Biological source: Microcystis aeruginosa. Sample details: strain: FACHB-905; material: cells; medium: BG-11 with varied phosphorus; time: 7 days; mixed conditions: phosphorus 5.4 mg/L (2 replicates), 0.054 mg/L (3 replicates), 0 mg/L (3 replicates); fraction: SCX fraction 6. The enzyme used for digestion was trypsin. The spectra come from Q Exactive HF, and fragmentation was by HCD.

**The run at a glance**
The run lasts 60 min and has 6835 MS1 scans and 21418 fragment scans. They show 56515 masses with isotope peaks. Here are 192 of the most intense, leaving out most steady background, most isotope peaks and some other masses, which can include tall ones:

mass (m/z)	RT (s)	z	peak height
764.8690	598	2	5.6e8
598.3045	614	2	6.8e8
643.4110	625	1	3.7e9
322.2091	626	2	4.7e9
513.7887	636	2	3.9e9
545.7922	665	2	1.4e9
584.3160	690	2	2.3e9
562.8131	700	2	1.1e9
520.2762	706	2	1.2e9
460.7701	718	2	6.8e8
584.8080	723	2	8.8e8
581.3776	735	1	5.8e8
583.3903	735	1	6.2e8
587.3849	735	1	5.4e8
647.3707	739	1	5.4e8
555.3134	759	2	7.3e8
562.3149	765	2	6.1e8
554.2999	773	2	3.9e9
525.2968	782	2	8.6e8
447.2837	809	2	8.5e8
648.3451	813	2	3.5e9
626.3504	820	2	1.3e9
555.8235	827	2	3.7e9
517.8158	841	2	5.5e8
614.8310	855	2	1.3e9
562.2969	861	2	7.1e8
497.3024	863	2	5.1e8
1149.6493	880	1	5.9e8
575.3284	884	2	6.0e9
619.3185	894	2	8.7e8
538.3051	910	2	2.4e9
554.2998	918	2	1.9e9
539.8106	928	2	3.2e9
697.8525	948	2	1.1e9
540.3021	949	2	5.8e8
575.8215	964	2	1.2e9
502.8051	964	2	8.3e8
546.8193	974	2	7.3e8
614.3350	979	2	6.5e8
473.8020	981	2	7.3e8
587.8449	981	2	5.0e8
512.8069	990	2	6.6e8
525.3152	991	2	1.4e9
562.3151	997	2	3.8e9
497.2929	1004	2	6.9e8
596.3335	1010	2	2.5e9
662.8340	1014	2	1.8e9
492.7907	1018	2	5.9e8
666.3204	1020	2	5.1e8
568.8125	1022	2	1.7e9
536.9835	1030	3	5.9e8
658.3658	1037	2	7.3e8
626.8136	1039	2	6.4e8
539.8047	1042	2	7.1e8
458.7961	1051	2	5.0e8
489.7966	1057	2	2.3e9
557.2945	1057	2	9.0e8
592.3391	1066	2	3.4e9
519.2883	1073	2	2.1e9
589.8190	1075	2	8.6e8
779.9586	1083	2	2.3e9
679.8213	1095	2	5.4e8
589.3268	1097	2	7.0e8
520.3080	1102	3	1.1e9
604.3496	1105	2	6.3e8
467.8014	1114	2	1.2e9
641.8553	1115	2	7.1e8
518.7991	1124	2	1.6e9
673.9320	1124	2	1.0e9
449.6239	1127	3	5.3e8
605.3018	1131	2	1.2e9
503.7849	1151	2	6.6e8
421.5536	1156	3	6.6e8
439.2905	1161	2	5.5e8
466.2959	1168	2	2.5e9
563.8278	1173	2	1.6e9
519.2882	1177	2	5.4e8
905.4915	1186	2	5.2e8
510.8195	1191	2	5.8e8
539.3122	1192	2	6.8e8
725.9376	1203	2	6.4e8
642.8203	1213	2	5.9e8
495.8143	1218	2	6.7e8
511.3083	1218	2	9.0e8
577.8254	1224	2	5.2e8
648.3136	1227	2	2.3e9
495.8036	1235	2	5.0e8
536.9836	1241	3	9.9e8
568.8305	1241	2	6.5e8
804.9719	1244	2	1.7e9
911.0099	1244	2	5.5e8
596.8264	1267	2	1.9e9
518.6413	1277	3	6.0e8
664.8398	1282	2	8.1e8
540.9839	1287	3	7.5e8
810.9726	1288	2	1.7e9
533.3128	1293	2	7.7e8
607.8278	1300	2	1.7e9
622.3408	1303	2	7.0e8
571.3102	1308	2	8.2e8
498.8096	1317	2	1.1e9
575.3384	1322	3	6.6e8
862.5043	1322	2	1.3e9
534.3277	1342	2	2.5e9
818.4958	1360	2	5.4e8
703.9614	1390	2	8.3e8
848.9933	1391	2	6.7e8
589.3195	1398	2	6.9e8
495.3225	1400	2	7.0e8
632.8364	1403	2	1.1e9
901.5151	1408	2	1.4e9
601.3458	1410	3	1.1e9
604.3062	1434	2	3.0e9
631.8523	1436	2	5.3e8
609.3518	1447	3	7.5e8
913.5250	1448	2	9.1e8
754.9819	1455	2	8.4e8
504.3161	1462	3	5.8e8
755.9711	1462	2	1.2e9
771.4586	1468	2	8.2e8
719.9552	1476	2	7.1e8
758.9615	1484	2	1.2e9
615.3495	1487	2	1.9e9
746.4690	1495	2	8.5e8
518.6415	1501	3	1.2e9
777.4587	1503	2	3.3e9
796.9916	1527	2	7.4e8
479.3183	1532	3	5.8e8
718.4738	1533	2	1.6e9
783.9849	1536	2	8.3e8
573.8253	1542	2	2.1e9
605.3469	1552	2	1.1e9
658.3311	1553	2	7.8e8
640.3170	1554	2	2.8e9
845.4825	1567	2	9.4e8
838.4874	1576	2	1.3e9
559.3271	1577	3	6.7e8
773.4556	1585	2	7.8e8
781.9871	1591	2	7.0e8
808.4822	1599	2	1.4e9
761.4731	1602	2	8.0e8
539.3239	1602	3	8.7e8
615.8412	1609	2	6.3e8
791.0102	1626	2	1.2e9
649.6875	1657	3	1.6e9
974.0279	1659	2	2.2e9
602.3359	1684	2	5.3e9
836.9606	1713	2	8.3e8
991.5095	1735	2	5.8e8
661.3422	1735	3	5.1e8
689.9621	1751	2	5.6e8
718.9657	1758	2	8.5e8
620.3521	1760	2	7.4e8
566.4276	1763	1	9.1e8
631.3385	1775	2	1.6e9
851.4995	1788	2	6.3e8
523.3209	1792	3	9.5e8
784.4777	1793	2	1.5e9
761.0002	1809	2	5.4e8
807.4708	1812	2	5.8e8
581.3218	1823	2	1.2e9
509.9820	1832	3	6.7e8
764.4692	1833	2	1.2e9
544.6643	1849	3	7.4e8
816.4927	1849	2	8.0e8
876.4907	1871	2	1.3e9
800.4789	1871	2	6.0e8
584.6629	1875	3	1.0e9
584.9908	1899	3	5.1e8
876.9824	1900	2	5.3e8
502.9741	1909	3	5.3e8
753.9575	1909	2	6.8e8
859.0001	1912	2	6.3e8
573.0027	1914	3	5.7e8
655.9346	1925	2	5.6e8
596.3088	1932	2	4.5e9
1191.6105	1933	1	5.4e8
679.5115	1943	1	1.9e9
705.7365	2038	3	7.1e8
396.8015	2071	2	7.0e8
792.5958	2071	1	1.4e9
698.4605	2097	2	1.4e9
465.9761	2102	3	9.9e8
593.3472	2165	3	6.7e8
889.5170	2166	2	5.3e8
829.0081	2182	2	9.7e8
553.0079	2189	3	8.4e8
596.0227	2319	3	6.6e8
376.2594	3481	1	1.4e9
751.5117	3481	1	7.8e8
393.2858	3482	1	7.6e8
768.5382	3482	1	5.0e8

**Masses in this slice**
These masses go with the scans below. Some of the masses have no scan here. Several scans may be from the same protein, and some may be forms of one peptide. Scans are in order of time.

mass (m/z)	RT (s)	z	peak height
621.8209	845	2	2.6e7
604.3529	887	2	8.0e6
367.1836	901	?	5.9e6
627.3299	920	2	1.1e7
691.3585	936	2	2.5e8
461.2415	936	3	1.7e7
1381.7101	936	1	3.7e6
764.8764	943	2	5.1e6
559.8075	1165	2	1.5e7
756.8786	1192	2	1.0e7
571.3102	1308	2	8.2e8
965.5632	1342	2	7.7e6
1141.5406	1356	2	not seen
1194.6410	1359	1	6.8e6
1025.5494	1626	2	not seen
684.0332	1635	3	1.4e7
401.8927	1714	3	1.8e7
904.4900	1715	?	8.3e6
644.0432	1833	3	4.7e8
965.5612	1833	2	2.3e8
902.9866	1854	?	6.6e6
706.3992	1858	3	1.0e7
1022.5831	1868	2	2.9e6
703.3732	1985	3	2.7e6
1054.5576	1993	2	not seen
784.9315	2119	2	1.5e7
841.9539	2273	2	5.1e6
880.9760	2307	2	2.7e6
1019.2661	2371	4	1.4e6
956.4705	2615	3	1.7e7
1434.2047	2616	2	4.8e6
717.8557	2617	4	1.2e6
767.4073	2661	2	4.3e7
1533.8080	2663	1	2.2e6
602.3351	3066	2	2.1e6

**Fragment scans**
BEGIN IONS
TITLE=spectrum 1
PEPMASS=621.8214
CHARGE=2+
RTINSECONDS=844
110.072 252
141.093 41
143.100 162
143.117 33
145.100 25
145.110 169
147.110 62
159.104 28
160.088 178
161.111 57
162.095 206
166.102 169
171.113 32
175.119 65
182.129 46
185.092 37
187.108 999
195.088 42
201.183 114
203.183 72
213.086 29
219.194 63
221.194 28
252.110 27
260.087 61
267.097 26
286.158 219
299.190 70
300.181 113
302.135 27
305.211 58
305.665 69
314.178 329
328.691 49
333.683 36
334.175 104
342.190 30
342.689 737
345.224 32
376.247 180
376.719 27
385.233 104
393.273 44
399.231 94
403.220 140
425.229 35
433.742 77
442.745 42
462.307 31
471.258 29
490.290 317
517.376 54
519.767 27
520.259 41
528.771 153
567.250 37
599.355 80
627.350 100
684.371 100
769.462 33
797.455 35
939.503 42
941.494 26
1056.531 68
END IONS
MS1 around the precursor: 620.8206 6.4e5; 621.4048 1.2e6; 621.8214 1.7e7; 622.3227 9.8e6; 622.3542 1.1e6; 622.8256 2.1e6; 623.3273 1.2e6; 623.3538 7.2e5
Peaks accounted for: 110.072: imm(H) | 187.108: y2 | 260.087: internal SGD | 302.135: y3 | 305.211: intact tag | 376.247: b1 | 399.231: b5^2 | 433.742: b6-H2O^2 | 442.745: b6^2 | 471.258: b7^2 | 490.290: b2 | 519.767: b8-H2O^2 | 520.259: b8-NH3^2 | 528.771: b8^2 | 599.355: a3 | 627.350: b3 | 684.371: b4 | 769.462: a5 | 797.455: b5 | 941.494: b7 | 1056.531: b8
Putative IDs:
1. (itraq8)-ANHGLSGDPA	confident

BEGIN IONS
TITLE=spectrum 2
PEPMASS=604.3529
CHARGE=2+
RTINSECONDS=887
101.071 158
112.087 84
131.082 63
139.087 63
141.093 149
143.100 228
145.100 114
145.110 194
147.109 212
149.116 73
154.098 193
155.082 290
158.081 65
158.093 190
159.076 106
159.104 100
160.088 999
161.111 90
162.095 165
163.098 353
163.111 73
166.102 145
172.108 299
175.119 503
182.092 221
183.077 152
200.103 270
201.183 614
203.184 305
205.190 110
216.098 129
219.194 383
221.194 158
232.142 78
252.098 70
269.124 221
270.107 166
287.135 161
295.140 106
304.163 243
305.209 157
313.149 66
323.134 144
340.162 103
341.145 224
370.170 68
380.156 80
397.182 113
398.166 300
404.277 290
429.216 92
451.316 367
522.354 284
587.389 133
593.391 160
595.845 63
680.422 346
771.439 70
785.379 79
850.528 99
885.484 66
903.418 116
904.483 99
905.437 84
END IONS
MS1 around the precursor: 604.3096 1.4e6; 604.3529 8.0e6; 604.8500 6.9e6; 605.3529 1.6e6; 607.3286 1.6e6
Peaks accounted for: 101.071: a1 | 172.108: a2 | 182.092: b2-H2O | 183.077: b2-NH3 | 200.103: b2 | 216.098: internal SAG | 269.124: b3-H2O | 270.107: b3-NH3 | 287.135: b3 | 305.209: intact tag | 340.162: b4-H2O | 341.145: b4-NH3 | 397.182: b5-H2O | 398.166: b5-NH3 | 451.316: y1 | 522.354: y2 | 593.391: y3 | 680.422: y4 | 850.528: y6
Putative IDs:
1. QASAGLSAAK(itraq8)	confident

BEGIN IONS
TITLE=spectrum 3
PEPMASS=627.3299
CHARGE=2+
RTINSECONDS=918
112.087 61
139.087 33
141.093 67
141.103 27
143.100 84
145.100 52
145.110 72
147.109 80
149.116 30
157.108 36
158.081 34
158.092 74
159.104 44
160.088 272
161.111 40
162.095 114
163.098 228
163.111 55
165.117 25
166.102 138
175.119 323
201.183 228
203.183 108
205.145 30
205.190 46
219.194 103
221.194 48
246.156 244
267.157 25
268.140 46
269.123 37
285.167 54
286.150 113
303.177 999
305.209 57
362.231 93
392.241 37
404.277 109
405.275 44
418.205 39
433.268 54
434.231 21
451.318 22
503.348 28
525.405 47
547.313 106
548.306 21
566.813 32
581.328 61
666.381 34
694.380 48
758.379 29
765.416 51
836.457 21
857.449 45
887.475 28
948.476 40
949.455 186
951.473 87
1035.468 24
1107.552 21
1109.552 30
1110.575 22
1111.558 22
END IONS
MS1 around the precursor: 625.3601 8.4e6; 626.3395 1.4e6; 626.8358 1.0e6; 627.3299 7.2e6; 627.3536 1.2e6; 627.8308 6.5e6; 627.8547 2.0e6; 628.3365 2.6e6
Peaks accounted for: 112.087: imm(R-NH3) | 157.108: y1-H2O | 158.092: y1-NH3 | 175.119: y1 | 285.167: y2-H2O | 286.150: y2-NH3 | 303.177: y2 | 305.209: intact tag | 362.231: b1 | 405.275: a2 | 418.205: y3 | 433.268: b2 | 547.313: b3 | 666.381: a4 | 694.380: b4 | 765.416: b5 | 836.457: b6 | 951.473: b7
Putative IDs:
1. (itraq8)-GANFAADQR	confident

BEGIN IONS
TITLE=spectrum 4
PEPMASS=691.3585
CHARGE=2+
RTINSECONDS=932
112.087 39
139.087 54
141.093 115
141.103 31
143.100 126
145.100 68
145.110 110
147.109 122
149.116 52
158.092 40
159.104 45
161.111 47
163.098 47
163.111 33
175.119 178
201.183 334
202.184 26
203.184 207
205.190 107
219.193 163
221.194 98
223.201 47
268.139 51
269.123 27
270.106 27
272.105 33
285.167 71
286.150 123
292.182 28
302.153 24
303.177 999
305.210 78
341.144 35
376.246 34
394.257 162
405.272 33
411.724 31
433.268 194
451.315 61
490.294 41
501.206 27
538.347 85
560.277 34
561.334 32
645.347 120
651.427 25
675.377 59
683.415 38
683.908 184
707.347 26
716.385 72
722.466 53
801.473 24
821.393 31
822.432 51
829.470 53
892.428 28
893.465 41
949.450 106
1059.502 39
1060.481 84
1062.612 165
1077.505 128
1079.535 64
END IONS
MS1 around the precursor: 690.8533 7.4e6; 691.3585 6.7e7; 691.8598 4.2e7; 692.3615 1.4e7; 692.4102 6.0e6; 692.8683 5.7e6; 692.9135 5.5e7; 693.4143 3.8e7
Compared with scan 3, this peptide measures about 128.06 Da heavier. The peaks in common include that scan's y1 and y2. Shifted by that mass: that scan's b1 to 490.294 (b2 here), b2 to 561.334 (b3 here), b3 to 675.377 (b4 here), b4 to 822.432 (b5 here), b5 to 893.465 (b6 here).
Peaks accounted for: 112.087: imm(R-NH3) | 158.092: y1-NH3 | 175.119: y1 | 285.167: y2-H2O | 286.150: y2-NH3 | 303.177: y2 | 305.210: intact tag | 405.272: a1 | 433.268: b1 | 490.294: b2 | 560.277: y5 | 561.334: b3 | 675.377: b4 | 707.347: y6 | 821.393: y7 | 822.432: b5 | 892.428: y8 | 893.465: b6 | 949.450: y9 | 1079.535: b8
Putative IDs:
1. (itraq8)-QGANFAADQR	confident

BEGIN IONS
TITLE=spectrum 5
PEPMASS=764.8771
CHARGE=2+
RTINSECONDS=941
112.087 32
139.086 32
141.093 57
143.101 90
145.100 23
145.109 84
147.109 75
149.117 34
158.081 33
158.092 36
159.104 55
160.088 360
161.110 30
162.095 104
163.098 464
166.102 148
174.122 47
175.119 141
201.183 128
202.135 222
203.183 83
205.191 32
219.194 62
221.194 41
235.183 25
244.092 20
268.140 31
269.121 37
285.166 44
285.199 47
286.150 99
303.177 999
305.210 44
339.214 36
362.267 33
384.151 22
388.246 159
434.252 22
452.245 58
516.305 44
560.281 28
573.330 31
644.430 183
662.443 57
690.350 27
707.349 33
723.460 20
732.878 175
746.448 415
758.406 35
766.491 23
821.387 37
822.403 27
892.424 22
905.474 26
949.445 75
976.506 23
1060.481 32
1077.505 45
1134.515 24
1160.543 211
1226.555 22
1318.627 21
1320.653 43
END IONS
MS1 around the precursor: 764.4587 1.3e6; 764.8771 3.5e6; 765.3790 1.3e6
Against scan 4, this peptide measures about 147.04 Da heavier. The peaks in common include that scan's y1, y2, y5, y6, y7, y8 and y9. Shifted by that mass: that scan's b4 to 822.403 (b5 here), b8 to 1226.555 (b9 here).
Peaks accounted for: 112.087: imm(R-NH3) | 158.092: y1-NH3 | 175.119: y1 | 285.166: y2-H2O | 286.150: y2-NH3 | 303.177: y2 | 305.210: intact tag | 452.245: b1 | 516.305: b2-CH4SO | 560.281: y5 | 573.330: b3-CH4SO | 690.350: b4-H2O | 707.349: y6 | 732.878: precursor-CH4SO^2 | 758.406: b5-CH4SO | 821.387: y7 | 822.403: b5 | 892.424: y8 | 905.474: b6-CH4SO | 949.445: y9 | 976.506: b7-CH4SO | 1060.481: y10-NH3 | 1077.505: y10 | 1226.555: b9
Putative IDs:
1. (itraq8)-M(ox)QGANFAADQR	confident

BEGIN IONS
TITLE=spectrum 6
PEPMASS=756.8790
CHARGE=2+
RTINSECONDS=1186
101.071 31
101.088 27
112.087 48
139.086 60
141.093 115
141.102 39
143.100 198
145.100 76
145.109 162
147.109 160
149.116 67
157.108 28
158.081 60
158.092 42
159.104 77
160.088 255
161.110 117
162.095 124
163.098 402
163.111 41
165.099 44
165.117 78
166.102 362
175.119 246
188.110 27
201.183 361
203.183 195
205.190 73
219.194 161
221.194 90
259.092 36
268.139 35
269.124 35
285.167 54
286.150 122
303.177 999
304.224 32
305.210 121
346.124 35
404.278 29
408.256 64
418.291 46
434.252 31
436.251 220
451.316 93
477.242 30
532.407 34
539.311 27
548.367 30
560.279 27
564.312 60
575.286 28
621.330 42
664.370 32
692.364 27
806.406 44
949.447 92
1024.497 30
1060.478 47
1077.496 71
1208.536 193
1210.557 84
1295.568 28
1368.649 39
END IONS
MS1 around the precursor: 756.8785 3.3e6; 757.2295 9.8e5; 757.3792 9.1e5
Compared with scan 5, the neutral mass is about 16.00 Da lighter. Shared peaks include that scan's y1, y2, y5, y9 and y10. Moved by the same mass: that scan's b1 to 436.251, b5 to 806.406.
Peaks accounted for: 101.071: imm(Q) | 112.087: imm(R-NH3) | 157.108: y1-H2O | 158.092: y1-NH3 | 175.119: y1 | 285.167: y2-H2O | 286.150: y2-NH3 | 303.177: y2 | 305.210: intact tag | 408.256: a1 | 436.251: b1 | 560.279: y5 | 564.312: b2 | 621.330: b3 | 664.370: a4 | 692.364: b4 | 806.406: b5 | 949.447: y9 | 1060.478: y10-NH3 | 1077.496: y10
Putative IDs:
1. (itraq8)-MQGANFAADQR	confident

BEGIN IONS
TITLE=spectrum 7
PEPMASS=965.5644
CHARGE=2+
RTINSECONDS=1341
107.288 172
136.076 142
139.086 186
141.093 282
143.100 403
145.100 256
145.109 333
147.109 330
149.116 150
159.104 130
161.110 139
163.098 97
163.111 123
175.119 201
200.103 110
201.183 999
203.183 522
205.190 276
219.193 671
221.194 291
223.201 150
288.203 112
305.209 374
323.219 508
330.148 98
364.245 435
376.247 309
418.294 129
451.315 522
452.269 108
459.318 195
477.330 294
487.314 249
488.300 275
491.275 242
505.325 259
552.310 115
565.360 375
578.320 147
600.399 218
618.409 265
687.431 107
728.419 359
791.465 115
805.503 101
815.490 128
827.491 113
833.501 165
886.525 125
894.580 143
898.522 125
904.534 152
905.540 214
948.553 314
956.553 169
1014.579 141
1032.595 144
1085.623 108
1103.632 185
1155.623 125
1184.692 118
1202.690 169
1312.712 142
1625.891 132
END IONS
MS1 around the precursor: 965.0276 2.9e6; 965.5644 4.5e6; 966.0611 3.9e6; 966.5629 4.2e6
Peaks accounted for: 136.076: imm(Y) | 200.103: internal GAA | 305.209: intact tag | 364.245: a1 | 451.315: y1 | 477.330: a2 | 487.314: b2-H2O | 505.325: b2 | 565.360: y2 | 600.399: b3-H2O | 618.409: b3 | 687.431: b4-H2O | 728.419: y3 | 805.503: a6 | 815.490: b6-H2O | 827.491: y4 | 833.501: b6 | 886.525: b7-H2O | 898.522: y5 | 904.534: b7 | 956.553: precursor-H2O^2 | 1014.579: b8-H2O | 1032.595: b8 | 1085.623: b9-H2O | 1103.632: b9 | 1184.692: b10-H2O | 1202.690: b10 | 1312.712: y10
Putative IDs:
1. (itraq8)-SLISGAAQAVYNK(itraq8)	confident

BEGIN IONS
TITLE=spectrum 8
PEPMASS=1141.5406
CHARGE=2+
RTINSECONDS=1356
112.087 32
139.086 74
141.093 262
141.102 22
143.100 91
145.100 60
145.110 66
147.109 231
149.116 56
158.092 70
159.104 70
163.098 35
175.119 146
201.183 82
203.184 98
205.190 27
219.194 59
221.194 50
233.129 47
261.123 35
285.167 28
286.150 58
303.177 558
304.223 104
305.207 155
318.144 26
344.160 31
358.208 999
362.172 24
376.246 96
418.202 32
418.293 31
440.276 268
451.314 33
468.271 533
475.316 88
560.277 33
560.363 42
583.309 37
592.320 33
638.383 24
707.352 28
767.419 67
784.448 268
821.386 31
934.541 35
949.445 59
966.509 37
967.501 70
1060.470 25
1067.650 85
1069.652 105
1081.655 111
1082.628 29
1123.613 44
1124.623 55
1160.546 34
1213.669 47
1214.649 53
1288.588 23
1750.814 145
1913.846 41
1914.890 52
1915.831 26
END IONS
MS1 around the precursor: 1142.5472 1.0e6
Against scan 5, the neutral mass is about 753.33 Da heavier. Shared peaks include scan 5's y1, y2, y5, y7 and y9.
Peaks accounted for: 112.087: imm(R-NH3) | 158.092: y1-NH3 | 175.119: y1 | 285.167: y2-H2O | 286.150: y2-NH3 | 303.177: y2 | 344.160: internal PYT-H2O | 362.172: internal PYT | 418.202: y3 | 440.276: a1 | 468.271: b1 | 560.277: y5 | 821.386: y7 | 949.445: y9 | 1060.470: y10-NH3 | 1160.546: y11-CH4SO | 1750.814: y16-CH4SO
Putative IDs:
1. (itraq8)-YPYTTQM(ox)QGANFAADQR	confident

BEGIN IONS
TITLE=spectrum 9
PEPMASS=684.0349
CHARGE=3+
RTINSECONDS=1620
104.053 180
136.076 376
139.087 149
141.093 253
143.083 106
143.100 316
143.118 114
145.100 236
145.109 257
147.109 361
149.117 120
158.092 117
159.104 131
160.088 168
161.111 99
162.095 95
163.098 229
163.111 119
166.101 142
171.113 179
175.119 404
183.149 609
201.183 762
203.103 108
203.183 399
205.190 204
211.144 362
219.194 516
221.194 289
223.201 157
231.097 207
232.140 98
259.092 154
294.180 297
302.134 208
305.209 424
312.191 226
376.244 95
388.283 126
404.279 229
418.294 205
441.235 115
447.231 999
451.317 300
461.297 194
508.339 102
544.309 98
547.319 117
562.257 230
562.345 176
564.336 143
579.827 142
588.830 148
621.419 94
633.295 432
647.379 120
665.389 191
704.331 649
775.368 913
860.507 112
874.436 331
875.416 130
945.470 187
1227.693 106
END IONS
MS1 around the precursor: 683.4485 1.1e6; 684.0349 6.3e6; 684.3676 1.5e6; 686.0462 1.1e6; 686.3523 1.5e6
Peaks accounted for: 104.053: imm(M) | 158.092: y1-NH3 | 175.119: y1 | 232.140: y2 | 294.180: internal TPL-H2O | 302.134: internal TEA | 312.191: internal TPL | 441.235: internal PLTE | 447.231: y4 | 544.309: b7-H2O^2 | 547.319: b2-NH3 | 562.257: y5 | 579.827: b8-H2O^2 | 588.830: b8^2 | 633.295: y6 | 647.379: b3-H2O | 665.389: b3 | 704.331: y7 | 775.368: y8 | 874.436: y9 | 945.470: y10
Putative IDs:
1. MK(itraq8)TPLTEAVAAADSQGR	confident

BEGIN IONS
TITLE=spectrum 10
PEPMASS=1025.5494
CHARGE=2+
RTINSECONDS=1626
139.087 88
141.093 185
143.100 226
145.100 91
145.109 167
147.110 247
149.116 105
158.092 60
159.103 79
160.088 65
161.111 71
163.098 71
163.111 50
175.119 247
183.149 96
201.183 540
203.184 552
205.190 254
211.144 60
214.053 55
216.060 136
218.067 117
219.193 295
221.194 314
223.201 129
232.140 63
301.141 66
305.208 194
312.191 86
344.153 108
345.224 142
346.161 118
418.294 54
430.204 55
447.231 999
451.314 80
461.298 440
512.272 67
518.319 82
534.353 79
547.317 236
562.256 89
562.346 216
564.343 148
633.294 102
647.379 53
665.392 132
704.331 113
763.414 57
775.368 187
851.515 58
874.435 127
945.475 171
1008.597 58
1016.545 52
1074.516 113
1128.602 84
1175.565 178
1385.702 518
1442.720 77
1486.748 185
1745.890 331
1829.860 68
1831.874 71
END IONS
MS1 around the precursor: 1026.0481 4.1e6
The same neutral mass as scan 9, in a different charge state and at about the same time. Shared peaks include scan 9's y2, y4, y5, y6, y7, y8, y9 and y10.
Peaks accounted for: 158.092: y1-NH3 | 175.119: y1 | 232.140: y2 | 312.191: internal TPL | 430.204: y4-NH3 | 447.231: y4 | 512.272: internal PLTEA | 547.317: b2-NH3 | 562.256: y5 | 564.343: b2 | 633.294: y6 | 647.379: b3-H2O | 665.392: b3 | 704.331: y7 | 775.368: y8 | 874.435: y9 | 945.475: y10 | 1016.545: precursor-H2O^2 | 1074.516: y11 | 1175.565: y12 | 1385.702: y14 | 1486.748: y15
Putative IDs:
1. MK(itraq8)TPLTEAVAAADSQGR	confident

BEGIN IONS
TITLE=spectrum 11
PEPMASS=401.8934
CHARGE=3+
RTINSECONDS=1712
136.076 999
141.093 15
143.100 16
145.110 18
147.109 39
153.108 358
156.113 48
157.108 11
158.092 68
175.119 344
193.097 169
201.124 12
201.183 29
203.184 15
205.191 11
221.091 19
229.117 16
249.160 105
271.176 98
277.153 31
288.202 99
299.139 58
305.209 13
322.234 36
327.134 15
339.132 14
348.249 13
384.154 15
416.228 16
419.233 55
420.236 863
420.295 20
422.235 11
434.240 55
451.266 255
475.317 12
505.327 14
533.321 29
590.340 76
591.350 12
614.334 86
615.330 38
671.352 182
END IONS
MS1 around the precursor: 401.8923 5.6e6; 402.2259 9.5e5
Peaks accounted for: 136.076: imm(Y) | 157.108: y1-H2O | 158.092: y1-NH3 | 175.119: y1 | 193.097: internal GY-CO | 221.091: internal GY | 249.160: internal YL-CO | 271.176: y2-NH3 | 277.153: internal YL | 288.202: y2 | 299.139: internal YY-CO | 327.134: internal YY | 384.154: internal GYY | 420.236: b1 | 434.240: y3-NH3 | 451.266: y3 | 505.327: a2 | 533.321: b2 | 590.340: b3 | 614.334: y4 | 671.352: y5
Putative IDs:
1. (itraq8)-DIGYYLR	fairly confident

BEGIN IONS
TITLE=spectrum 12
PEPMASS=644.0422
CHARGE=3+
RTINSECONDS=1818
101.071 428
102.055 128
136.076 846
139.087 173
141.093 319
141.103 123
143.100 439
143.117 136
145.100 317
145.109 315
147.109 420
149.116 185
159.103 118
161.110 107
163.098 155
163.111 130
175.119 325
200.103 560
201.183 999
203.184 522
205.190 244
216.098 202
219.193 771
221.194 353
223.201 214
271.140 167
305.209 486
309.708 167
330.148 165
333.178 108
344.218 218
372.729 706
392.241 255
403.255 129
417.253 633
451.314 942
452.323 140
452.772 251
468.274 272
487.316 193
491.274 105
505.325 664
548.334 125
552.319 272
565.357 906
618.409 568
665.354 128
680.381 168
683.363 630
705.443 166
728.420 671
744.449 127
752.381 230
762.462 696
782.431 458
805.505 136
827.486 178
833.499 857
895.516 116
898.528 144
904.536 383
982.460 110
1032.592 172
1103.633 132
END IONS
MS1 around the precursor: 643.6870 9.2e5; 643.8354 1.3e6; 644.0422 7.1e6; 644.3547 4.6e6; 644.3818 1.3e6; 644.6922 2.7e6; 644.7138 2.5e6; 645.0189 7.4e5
The same neutral mass as scan 7, in a different charge state, but 8 min later. Shared peaks include scan 7's b7, b8, b9, y1, y2, y3, y4 and y5.
Peaks accounted for: 101.071: imm(Q) | 136.076: imm(Y) | 200.103: internal GAA | 216.098: internal SGA | 271.140: internal AAQ | 305.209: intact tag | 392.241: b1 | 451.314: y1 | 487.316: b2-H2O | 505.325: b2 | 548.334: y2-NH3 | 565.357: y2 | 618.409: b3 | 705.443: b4 | 728.420: y3 | 744.449: b5-H2O | 762.462: b5 | 805.505: a6 | 827.486: y4 | 833.499: b6 | 898.528: y5 | 904.536: b7 | 1032.592: b8 | 1103.633: b9
Putative IDs:
1. (itraq8)-SLISGAAQAVYNK(itraq8)	confident

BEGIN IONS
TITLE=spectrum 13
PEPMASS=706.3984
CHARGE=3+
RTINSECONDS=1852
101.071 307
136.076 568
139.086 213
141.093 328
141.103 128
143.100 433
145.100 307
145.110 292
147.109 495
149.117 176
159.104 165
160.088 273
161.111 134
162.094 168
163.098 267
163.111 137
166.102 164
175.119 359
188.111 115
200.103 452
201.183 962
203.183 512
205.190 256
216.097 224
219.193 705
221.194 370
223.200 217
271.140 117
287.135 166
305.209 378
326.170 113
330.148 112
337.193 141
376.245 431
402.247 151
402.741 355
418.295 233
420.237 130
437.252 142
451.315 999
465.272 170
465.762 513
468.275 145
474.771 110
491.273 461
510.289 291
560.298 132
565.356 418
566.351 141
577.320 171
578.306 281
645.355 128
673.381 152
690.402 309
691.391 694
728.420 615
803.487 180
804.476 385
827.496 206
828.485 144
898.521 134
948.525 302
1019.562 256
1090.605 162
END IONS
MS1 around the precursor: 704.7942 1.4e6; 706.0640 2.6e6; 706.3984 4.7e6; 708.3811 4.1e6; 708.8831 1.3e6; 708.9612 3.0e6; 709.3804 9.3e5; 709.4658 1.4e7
Peaks accounted for: 101.071: imm(Q) | 136.076: imm(Y) | 200.103: internal GAA | 216.097: internal SGA | 271.140: internal AAQ | 287.135: internal SGAA | 305.209: intact tag | 376.245: b1 | 451.315: y1 | 491.273: b2 | 560.298: b3-H2O | 565.356: y2 | 578.306: b3 | 673.381: b4-H2O | 691.391: b4 | 728.420: y3 | 804.476: b5 | 827.496: y4 | 898.521: y5 | 948.525: b7 | 1019.562: b8 | 1090.605: b9
Putative IDs:
1. (itraq8)-AN(deam)SLISGAAQAVYNK(itraq8) at M+1	fairly confident

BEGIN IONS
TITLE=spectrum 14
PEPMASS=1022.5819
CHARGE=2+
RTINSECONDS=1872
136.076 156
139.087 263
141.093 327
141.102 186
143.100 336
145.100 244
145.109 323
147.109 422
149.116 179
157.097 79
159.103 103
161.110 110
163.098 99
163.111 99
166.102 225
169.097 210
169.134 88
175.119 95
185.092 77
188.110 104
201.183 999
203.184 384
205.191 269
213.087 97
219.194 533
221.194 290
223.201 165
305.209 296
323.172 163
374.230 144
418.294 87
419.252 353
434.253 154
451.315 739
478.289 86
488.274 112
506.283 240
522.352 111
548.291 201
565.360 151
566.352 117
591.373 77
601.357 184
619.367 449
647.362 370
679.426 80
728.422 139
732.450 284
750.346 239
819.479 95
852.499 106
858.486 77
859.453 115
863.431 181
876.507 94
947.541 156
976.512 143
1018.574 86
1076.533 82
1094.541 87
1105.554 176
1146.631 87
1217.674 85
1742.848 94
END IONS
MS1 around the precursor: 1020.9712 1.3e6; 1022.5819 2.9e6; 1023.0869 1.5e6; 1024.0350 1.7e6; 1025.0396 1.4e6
Compared with scan 7, the neutral mass is about 114.04 Da heavier. Recurring here: scan 7's y1, y2 and y3. Moved by the same mass: scan 7's b2 to 619.367 (b3 here), b3 to 732.450 (b4 here), b6 to 947.541 (b7 here), b7 to 1018.574 (b8 here), b8 to 1146.631 (b9 here).
Peaks accounted for: 136.076: imm(Y) | 305.209: intact tag | 419.252: b1 | 451.315: y1 | 478.289: a2 | 488.274: b2-H2O | 506.283: b2 | 565.360: y2 | 591.373: a3 | 601.357: b3-H2O | 619.367: b3 | 728.422: y3 | 732.450: b4 | 819.479: b5 | 858.486: b6-H2O | 876.507: b6 | 947.541: b7 | 1018.574: b8 | 1146.631: b9 | 1217.674: b10
Putative IDs:
1. (itraq8)-NSLISGAAQAVYNK(itraq8)	confident

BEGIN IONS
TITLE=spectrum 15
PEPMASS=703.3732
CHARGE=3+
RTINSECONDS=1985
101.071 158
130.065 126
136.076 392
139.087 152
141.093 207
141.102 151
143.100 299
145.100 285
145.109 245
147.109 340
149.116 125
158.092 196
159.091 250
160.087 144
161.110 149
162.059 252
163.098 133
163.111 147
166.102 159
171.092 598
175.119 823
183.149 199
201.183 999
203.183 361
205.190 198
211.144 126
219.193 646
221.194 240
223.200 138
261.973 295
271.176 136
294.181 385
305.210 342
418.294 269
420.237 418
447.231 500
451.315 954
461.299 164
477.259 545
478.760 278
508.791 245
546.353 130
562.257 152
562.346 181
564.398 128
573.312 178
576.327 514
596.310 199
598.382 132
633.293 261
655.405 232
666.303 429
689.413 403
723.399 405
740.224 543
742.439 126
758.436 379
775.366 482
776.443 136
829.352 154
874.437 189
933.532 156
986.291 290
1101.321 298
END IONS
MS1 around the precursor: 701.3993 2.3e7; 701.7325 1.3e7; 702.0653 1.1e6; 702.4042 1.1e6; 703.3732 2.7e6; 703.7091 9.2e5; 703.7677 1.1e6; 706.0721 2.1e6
Relative to scan 10, the neutral mass is about 58.01 Da heavier. The peaks in common include scan 10's y1, y4, y5, y6, y8 and y9. Shifted by that mass: scan 10's b3 to 723.399.
Peaks accounted for: 101.071: imm(Q) | 158.092: y1-NH3 | 162.059: a1 | 175.119: y1 | 305.210: intact tag | 447.231: y4 | 508.791: b6-H2O^2 | 562.257: y5 | 573.312: b7-H2O^2 | 633.293: y6 | 723.399: b3 | 775.366: y8 | 874.437: y9 | 933.532: b5
Putative IDs:
1. (ac)-M(ox)K(itraq8)TPLTEAVAAADSQGR	fairly confident

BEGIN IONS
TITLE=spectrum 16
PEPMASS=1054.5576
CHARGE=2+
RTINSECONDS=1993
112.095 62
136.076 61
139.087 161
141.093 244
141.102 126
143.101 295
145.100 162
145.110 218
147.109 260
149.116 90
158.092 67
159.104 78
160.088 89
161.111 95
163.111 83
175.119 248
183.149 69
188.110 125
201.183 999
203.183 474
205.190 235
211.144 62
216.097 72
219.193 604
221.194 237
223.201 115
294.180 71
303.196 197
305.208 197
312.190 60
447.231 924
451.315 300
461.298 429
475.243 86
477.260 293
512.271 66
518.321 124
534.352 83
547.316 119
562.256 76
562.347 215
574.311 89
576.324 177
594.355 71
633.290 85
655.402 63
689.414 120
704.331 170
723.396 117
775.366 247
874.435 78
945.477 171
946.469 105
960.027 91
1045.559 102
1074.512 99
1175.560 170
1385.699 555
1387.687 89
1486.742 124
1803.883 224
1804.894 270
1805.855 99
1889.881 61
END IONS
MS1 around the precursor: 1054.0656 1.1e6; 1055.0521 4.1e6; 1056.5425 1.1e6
The same neutral mass as scan 15, at another charge and at about the same time. Shared peaks include that scan's b3, y1, y4, y5, y6, y8 and y9.
Peaks accounted for: 158.092: y1-NH3 | 175.119: y1 | 294.180: internal TPL-H2O | 312.190: internal TPL | 447.231: y4 | 512.271: internal PLTEA | 562.256: y5 | 594.355: a2 | 633.290: y6 | 704.331: y7 | 723.396: b3 | 775.366: y8 | 874.435: y9 | 945.477: y10 | 960.027: y16^2 | 1074.512: y11 | 1175.560: y12 | 1385.699: y14 | 1486.742: y15
Putative IDs:
1. (ac)-M(ox)K(itraq8)TPLTEAVAAADSQGR	fairly confident

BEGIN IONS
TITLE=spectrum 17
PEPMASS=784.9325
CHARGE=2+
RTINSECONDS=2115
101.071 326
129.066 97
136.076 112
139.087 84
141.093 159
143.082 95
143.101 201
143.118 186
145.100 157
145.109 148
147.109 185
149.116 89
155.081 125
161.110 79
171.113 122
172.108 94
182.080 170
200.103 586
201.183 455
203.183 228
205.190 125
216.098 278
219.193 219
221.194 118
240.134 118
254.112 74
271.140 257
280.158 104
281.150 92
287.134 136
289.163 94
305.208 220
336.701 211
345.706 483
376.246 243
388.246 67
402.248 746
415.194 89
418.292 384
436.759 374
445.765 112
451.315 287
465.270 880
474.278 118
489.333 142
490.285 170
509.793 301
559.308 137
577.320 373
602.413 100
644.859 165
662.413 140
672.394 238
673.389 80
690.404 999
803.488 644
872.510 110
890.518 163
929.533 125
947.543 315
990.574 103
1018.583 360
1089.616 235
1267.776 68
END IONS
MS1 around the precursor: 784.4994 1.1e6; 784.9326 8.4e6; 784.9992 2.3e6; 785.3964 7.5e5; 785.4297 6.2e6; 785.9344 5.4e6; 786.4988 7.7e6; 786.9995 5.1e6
Peaks accounted for: 101.071: imm(Q) | 136.076: imm(Y) | 182.080: y1 | 200.103: internal GAA | 216.098: internal SGA | 271.140: internal AAQ | 281.150: y2 | 287.134: internal SGAA | 305.208: intact tag | 376.246: b1 | 490.285: b2 | 559.308: b3-H2O | 577.320: b3 | 662.413: a4 | 672.394: b4-H2O | 690.404: b4 | 803.488: b5 | 872.510: b6-H2O | 890.518: b6 | 929.533: b7-H2O | 947.543: b7 | 1018.583: b8 | 1089.616: b9
Putative IDs:
1. (itraq8)-ANSLISGAAQAVY	confident

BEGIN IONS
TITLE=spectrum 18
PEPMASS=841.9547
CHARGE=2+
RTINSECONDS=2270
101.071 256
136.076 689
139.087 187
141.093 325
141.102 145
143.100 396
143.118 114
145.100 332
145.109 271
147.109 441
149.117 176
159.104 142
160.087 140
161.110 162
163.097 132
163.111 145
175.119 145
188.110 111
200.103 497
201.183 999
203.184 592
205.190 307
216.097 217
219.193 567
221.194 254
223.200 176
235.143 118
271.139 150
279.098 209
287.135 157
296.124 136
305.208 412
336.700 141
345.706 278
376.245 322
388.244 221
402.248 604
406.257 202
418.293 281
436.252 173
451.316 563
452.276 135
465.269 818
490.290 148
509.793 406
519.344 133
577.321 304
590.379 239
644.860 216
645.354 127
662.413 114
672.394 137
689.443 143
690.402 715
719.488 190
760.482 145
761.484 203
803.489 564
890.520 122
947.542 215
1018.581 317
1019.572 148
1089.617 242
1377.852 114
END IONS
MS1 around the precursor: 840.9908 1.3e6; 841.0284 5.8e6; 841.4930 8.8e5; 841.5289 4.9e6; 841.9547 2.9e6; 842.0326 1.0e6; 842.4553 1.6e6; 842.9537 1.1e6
Against scan 17, this peptide measures about 114.04 Da heavier. Recurring here: that scan's b2, b3, b4, b5, b6, b7, b8 and b9. Moved by the same mass: scan 17's y1 to 296.124 (y2 here).
Peaks accounted for: 101.071: imm(Q) | 136.076: imm(Y) | 200.103: internal GAA | 216.097: internal SGA | 271.139: internal AAQ | 279.098: y2-NH3 | 287.135: internal SGAA | 296.124: y2 | 305.208: intact tag | 376.245: b1 | 490.290: b2 | 577.321: b3 | 662.413: a4 | 672.394: b4-H2O | 690.402: b4 | 803.489: b5 | 890.520: b6 | 947.542: b7 | 1018.581: b8 | 1089.617: b9
Putative IDs:
1. (itraq8)-ANSLISGAAQAVYN	confident

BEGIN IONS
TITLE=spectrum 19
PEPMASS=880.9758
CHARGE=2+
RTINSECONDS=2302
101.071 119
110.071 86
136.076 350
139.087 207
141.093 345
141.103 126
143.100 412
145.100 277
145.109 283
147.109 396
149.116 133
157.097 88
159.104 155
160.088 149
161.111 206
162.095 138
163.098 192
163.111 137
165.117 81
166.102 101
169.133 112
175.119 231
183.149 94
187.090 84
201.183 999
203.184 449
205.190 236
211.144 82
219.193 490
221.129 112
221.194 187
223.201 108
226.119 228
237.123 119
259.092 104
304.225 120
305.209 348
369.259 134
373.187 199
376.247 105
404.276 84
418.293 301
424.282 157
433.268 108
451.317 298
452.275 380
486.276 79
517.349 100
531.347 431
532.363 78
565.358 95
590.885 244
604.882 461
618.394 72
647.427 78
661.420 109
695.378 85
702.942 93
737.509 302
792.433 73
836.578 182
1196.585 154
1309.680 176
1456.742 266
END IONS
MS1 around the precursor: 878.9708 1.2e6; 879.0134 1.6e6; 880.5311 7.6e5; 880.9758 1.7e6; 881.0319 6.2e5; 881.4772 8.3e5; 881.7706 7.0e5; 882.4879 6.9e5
Peaks accounted for: 101.071: imm(Q) | 175.119: y1 | 305.209: intact tag | 424.282: a1 | 452.275: b1 | 565.358: b2 | 792.433: y7 | 1196.585: y11 | 1309.680: y12
Putative IDs:
1. (itraq8)-FLSSTEIQTAFGR	fairly confident

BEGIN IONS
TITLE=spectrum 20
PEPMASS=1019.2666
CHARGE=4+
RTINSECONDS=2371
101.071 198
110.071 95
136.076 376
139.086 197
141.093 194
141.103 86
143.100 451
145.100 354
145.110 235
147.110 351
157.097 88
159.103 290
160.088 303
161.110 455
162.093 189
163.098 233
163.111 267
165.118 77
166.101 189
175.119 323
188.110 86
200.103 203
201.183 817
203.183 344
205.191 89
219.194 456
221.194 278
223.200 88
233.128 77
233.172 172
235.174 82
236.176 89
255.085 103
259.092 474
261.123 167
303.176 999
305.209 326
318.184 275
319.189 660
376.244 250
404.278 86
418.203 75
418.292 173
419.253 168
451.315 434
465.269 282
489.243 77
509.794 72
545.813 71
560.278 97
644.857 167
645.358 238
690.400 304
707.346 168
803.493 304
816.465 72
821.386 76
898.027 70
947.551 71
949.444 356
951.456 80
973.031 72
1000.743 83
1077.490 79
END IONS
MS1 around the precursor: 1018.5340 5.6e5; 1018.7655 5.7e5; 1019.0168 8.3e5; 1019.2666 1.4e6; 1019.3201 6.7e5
Relative to scan 8, the neutral mass is about 1791.97 Da heavier. Shared peaks include that scan's y1, y2, y3, y5, y7 and y9.
Peaks accounted for: 101.071: imm(Q) | 136.076: imm(Y) | 175.119: y1 | 200.103: internal GAA | 303.176: y2 | 305.209: intact tag | 376.244: b1 | 418.203: y3 | 489.243: y4 | 560.278: y5 | 690.400: b4 | 707.346: y6 | 803.493: b5 | 821.386: y7 | 947.551: b7 | 949.444: y9 | 1077.490: y10
Putative IDs:
1. (itraq8)-ANSLISGAAQAVYNK(itraq8)YPYTTQM(ox)QGANFAADQR	fairly confident

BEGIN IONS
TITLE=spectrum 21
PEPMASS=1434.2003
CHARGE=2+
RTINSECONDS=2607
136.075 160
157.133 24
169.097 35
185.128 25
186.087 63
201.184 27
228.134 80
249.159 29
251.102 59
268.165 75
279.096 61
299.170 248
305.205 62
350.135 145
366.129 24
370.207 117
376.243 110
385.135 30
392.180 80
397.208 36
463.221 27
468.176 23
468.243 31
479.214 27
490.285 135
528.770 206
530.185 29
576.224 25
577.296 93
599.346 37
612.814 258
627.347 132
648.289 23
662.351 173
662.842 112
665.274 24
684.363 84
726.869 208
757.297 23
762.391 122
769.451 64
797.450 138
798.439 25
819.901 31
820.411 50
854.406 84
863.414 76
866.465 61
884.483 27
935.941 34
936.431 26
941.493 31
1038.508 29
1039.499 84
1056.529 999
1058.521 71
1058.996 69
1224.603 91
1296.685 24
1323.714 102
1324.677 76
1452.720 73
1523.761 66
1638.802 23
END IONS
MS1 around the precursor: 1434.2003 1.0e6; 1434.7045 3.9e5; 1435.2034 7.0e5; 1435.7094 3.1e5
Compared with scan 1, this peptide measures about 1624.76 Da heavier. Shared peaks include scan 1's b1, b2, b3, b4, b5, b7 and b8.
Peaks accounted for: 136.075: imm(Y) | 157.133: internal AI-CO | 169.097: internal PA | 185.128: internal AI | 186.087: internal NA | 228.134: internal IN | 251.102: internal SY | 268.165: internal PAV | 279.096: internal DY | 299.170: internal AIN | 366.129: internal N(deam)SY | 370.207: internal AINA | 376.243: b1 | 392.180: internal YID | 468.243: internal PAVEA | 490.285: b2 | 599.346: a3 | 627.347: b3 | 684.363: b4 | 726.869: b12^2 | 762.391: b13^2 | 769.451: a5 | 797.450: b5 | 819.901: b14^2 | 854.406: b15-H2O^2 | 863.414: b15^2 | 866.465: b6-H2O | 884.483: b6 | 935.941: b16-H2O^2 | 936.431: b16-NH3^2 | 941.493: b7 | 1038.508: b8-H2O | 1039.499: b8-NH3 | 1056.529: b8 | 1058.996: b18^2 | 1224.603: b10 | 1323.714: b11 | 1452.720: b12 | 1523.761: b13 | 1638.802: b14
Putative IDs:
1. (itraq8)-ANHGLSGDPAVEAN(deam)SYIDYAINALS	confident

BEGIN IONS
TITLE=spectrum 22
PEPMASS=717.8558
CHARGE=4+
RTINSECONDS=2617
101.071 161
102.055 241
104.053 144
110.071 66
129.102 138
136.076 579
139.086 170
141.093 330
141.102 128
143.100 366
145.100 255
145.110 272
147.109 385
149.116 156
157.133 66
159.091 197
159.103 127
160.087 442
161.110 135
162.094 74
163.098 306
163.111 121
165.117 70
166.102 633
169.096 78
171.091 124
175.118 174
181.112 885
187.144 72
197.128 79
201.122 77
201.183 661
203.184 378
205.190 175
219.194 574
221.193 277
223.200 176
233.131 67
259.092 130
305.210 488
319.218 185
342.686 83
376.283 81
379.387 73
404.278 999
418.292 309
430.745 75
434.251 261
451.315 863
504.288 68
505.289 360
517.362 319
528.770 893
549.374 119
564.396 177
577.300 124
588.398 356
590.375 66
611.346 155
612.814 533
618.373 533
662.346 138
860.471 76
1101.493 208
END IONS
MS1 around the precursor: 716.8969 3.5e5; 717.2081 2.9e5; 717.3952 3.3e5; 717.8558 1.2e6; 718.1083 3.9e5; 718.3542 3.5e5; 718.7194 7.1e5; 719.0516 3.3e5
Peaks accounted for: 102.055: imm(E) | 110.071: imm(H) | 136.076: imm(Y) | 201.122: y2-H2O | 305.210: intact tag | 342.686: b4^2 | 528.770: b8^2 | 577.300: b9^2 | 612.814: b10^2 | 662.346: b11^2
Putative IDs:
1. (itraq8)-ANHGLSGDPAVEANSYIDYAINALS at M+2	doubtful
2. (itraq8)-ANHGLSGDPAVEANSYIDYAIN(deam)ALS at M+1	doubtful
3. (itraq8)-ANHGLSGDPAVEAN(deam)SYIDYAINALS at M+1	doubtful

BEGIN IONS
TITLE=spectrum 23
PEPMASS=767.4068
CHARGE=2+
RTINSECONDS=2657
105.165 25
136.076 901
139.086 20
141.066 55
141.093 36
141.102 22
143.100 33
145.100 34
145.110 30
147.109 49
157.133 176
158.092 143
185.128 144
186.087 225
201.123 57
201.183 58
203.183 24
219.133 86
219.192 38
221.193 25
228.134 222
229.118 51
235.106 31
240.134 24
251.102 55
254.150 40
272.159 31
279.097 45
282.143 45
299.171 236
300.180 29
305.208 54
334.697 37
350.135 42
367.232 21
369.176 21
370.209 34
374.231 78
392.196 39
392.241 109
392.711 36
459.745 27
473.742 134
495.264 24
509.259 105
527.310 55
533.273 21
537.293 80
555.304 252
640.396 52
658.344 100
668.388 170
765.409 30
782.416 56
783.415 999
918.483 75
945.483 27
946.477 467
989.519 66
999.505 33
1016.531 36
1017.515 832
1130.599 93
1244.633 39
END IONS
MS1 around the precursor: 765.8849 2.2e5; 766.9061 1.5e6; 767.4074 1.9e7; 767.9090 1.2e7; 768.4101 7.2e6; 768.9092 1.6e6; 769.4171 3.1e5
Peaks accounted for: 136.076: imm(Y) | 157.133: internal AI-CO | 158.092: internal NA-CO | 185.128: internal AI | 186.087: internal NA | 201.123: y2-H2O | 219.133: y2 | 228.134: internal IN | 229.118: internal ID | 235.106: internal YA | 251.102: internal DY-CO | 272.159: y3-H2O | 279.097: internal DY | 299.171: internal AIN | 305.208: intact tag | 350.135: internal DYA | 370.209: internal AINA | 392.241: b1 | 527.310: a2 | 537.293: b2-H2O | 555.304: b2 | 640.396: a3 | 668.388: b3 | 765.409: b4-H2O | 783.415: b4 | 918.483: a5 | 946.477: b5 | 989.519: a6 | 999.505: b6-H2O | 1017.515: b6 | 1130.599: b7 | 1244.633: b8
Putative IDs:
1. (itraq8)-SYIDYAINALS	confident

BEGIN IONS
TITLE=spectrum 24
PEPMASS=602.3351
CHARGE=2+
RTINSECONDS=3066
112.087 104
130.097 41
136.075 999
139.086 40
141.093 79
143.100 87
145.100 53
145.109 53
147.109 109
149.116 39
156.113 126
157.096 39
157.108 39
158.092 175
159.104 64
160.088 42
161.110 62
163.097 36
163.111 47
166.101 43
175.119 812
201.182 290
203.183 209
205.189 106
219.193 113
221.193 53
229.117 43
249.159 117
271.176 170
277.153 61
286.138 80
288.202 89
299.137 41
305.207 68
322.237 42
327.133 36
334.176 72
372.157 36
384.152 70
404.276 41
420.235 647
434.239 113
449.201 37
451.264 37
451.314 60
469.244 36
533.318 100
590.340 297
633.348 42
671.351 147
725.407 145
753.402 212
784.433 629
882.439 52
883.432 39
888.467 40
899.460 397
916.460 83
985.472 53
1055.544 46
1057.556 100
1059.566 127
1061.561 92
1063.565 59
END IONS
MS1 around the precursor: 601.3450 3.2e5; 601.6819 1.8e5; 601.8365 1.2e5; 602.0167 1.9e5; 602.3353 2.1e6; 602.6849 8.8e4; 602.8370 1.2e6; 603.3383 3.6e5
Same neutral mass as scan 11, in a different charge state, but 23 min later. The peaks in common include scan 11's b1, b2, b3, y1, y2, y3 and y5.
Peaks accounted for: 112.087: imm(R-NH3) | 136.075: imm(Y) | 157.108: y1-H2O | 158.092: y1-NH3 | 175.119: y1 | 249.159: internal YL-CO | 271.176: y2-NH3 | 277.153: internal YL | 288.202: y2 | 299.137: internal YY-CO | 327.133: internal YY | 334.176: internal IGY | 384.152: internal GYY | 420.235: b1 | 434.239: y3-NH3 | 451.264: y3 | 533.318: b2 | 590.340: b3 | 671.351: y5 | 725.407: a4 | 753.402: b4 | 784.433: y6 | 888.467: a5 | 916.460: b5
Putative IDs:
1. (itraq8)-DIGYYLR	fairly confident

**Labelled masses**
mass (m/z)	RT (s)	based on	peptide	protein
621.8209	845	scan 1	(itraq8)-ANHGLSGDPA	cpcA1
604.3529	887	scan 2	QASAGLSAAK(itraq8)	cpcA1
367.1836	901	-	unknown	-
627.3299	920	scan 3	(itraq8)-GANFAADQR	cpcA1
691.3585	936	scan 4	(itraq8)-QGANFAADQR	cpcA1
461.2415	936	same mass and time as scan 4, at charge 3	(itraq8)-QGANFAADQR	cpcA1
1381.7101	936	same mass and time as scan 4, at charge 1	(itraq8)-QGANFAADQR	cpcA1
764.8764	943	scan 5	(itraq8)-M(ox)QGANFAADQR	cpcA1
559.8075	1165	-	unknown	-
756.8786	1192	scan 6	(itraq8)-MQGANFAADQR	cpcA1
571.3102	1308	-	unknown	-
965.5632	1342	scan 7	(itraq8)-SLISGAAQAVYNK(itraq8)	cpcA1
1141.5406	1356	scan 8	(itraq8)-YPYTTQM(ox)QGANFAADQR	cpcA1
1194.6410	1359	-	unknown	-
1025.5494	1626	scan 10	MK(itraq8)TPLTEAVAAADSQGR	cpcA1
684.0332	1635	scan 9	MK(itraq8)TPLTEAVAAADSQGR	cpcA1
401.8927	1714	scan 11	(itraq8)-DIGYYLR	cpcA1
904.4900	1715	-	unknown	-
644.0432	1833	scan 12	(itraq8)-SLISGAAQAVYNK(itraq8)	cpcA1
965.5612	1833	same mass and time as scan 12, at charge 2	(itraq8)-SLISGAAQAVYNK(itraq8)	cpcA1
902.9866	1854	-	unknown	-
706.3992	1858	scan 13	(itraq8)-AN(deam)SLISGAAQAVYNK(itraq8) at M+1	cpcA1
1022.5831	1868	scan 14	(itraq8)-NSLISGAAQAVYNK(itraq8)	cpcA1
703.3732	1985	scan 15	(ac)-M(ox)K(itraq8)TPLTEAVAAADSQGR	cpcA1
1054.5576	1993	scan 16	(ac)-M(ox)K(itraq8)TPLTEAVAAADSQGR	cpcA1
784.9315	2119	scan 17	(itraq8)-ANSLISGAAQAVY	cpcA1
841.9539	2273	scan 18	(itraq8)-ANSLISGAAQAVYN	cpcA1
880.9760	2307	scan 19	(itraq8)-FLSSTEIQTAFGR	cpcA1
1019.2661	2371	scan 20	(itraq8)-ANSLISGAAQAVYNK(itraq8)YPYTTQM(ox)QGANFAADQR	cpcA1
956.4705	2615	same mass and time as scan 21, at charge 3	(itraq8)-ANHGLSGDPAVEAN(deam)SYIDYAINALS	cpcA1
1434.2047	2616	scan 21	(itraq8)-ANHGLSGDPAVEAN(deam)SYIDYAINALS	cpcA1
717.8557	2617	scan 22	(itraq8)-ANHGLSGDPAVEANSYIDYAINALS at M+2 (only a guess)	cpcA1, if the peptide is right
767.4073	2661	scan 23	(itraq8)-SYIDYAINALS	cpcA1
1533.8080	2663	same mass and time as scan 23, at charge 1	(itraq8)-SYIDYAINALS	cpcA1
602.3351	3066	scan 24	(itraq8)-DIGYYLR	cpcA1

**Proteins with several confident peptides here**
- Scans 1, 2, 3, 4, 5, 6, 7, 8, 9, 10, 11, 12, 13, 14, 15, 16, 17, 18, 19, 20, 21, 23 and 24: 17 peptides of Phycocyanin alpha subunit (cpcA1, B0JHB6). These scans cover residues 1-30, 33-42, 48-79, 87-93 and 138-162 of its 162 residues. Scan 22 may belong here too.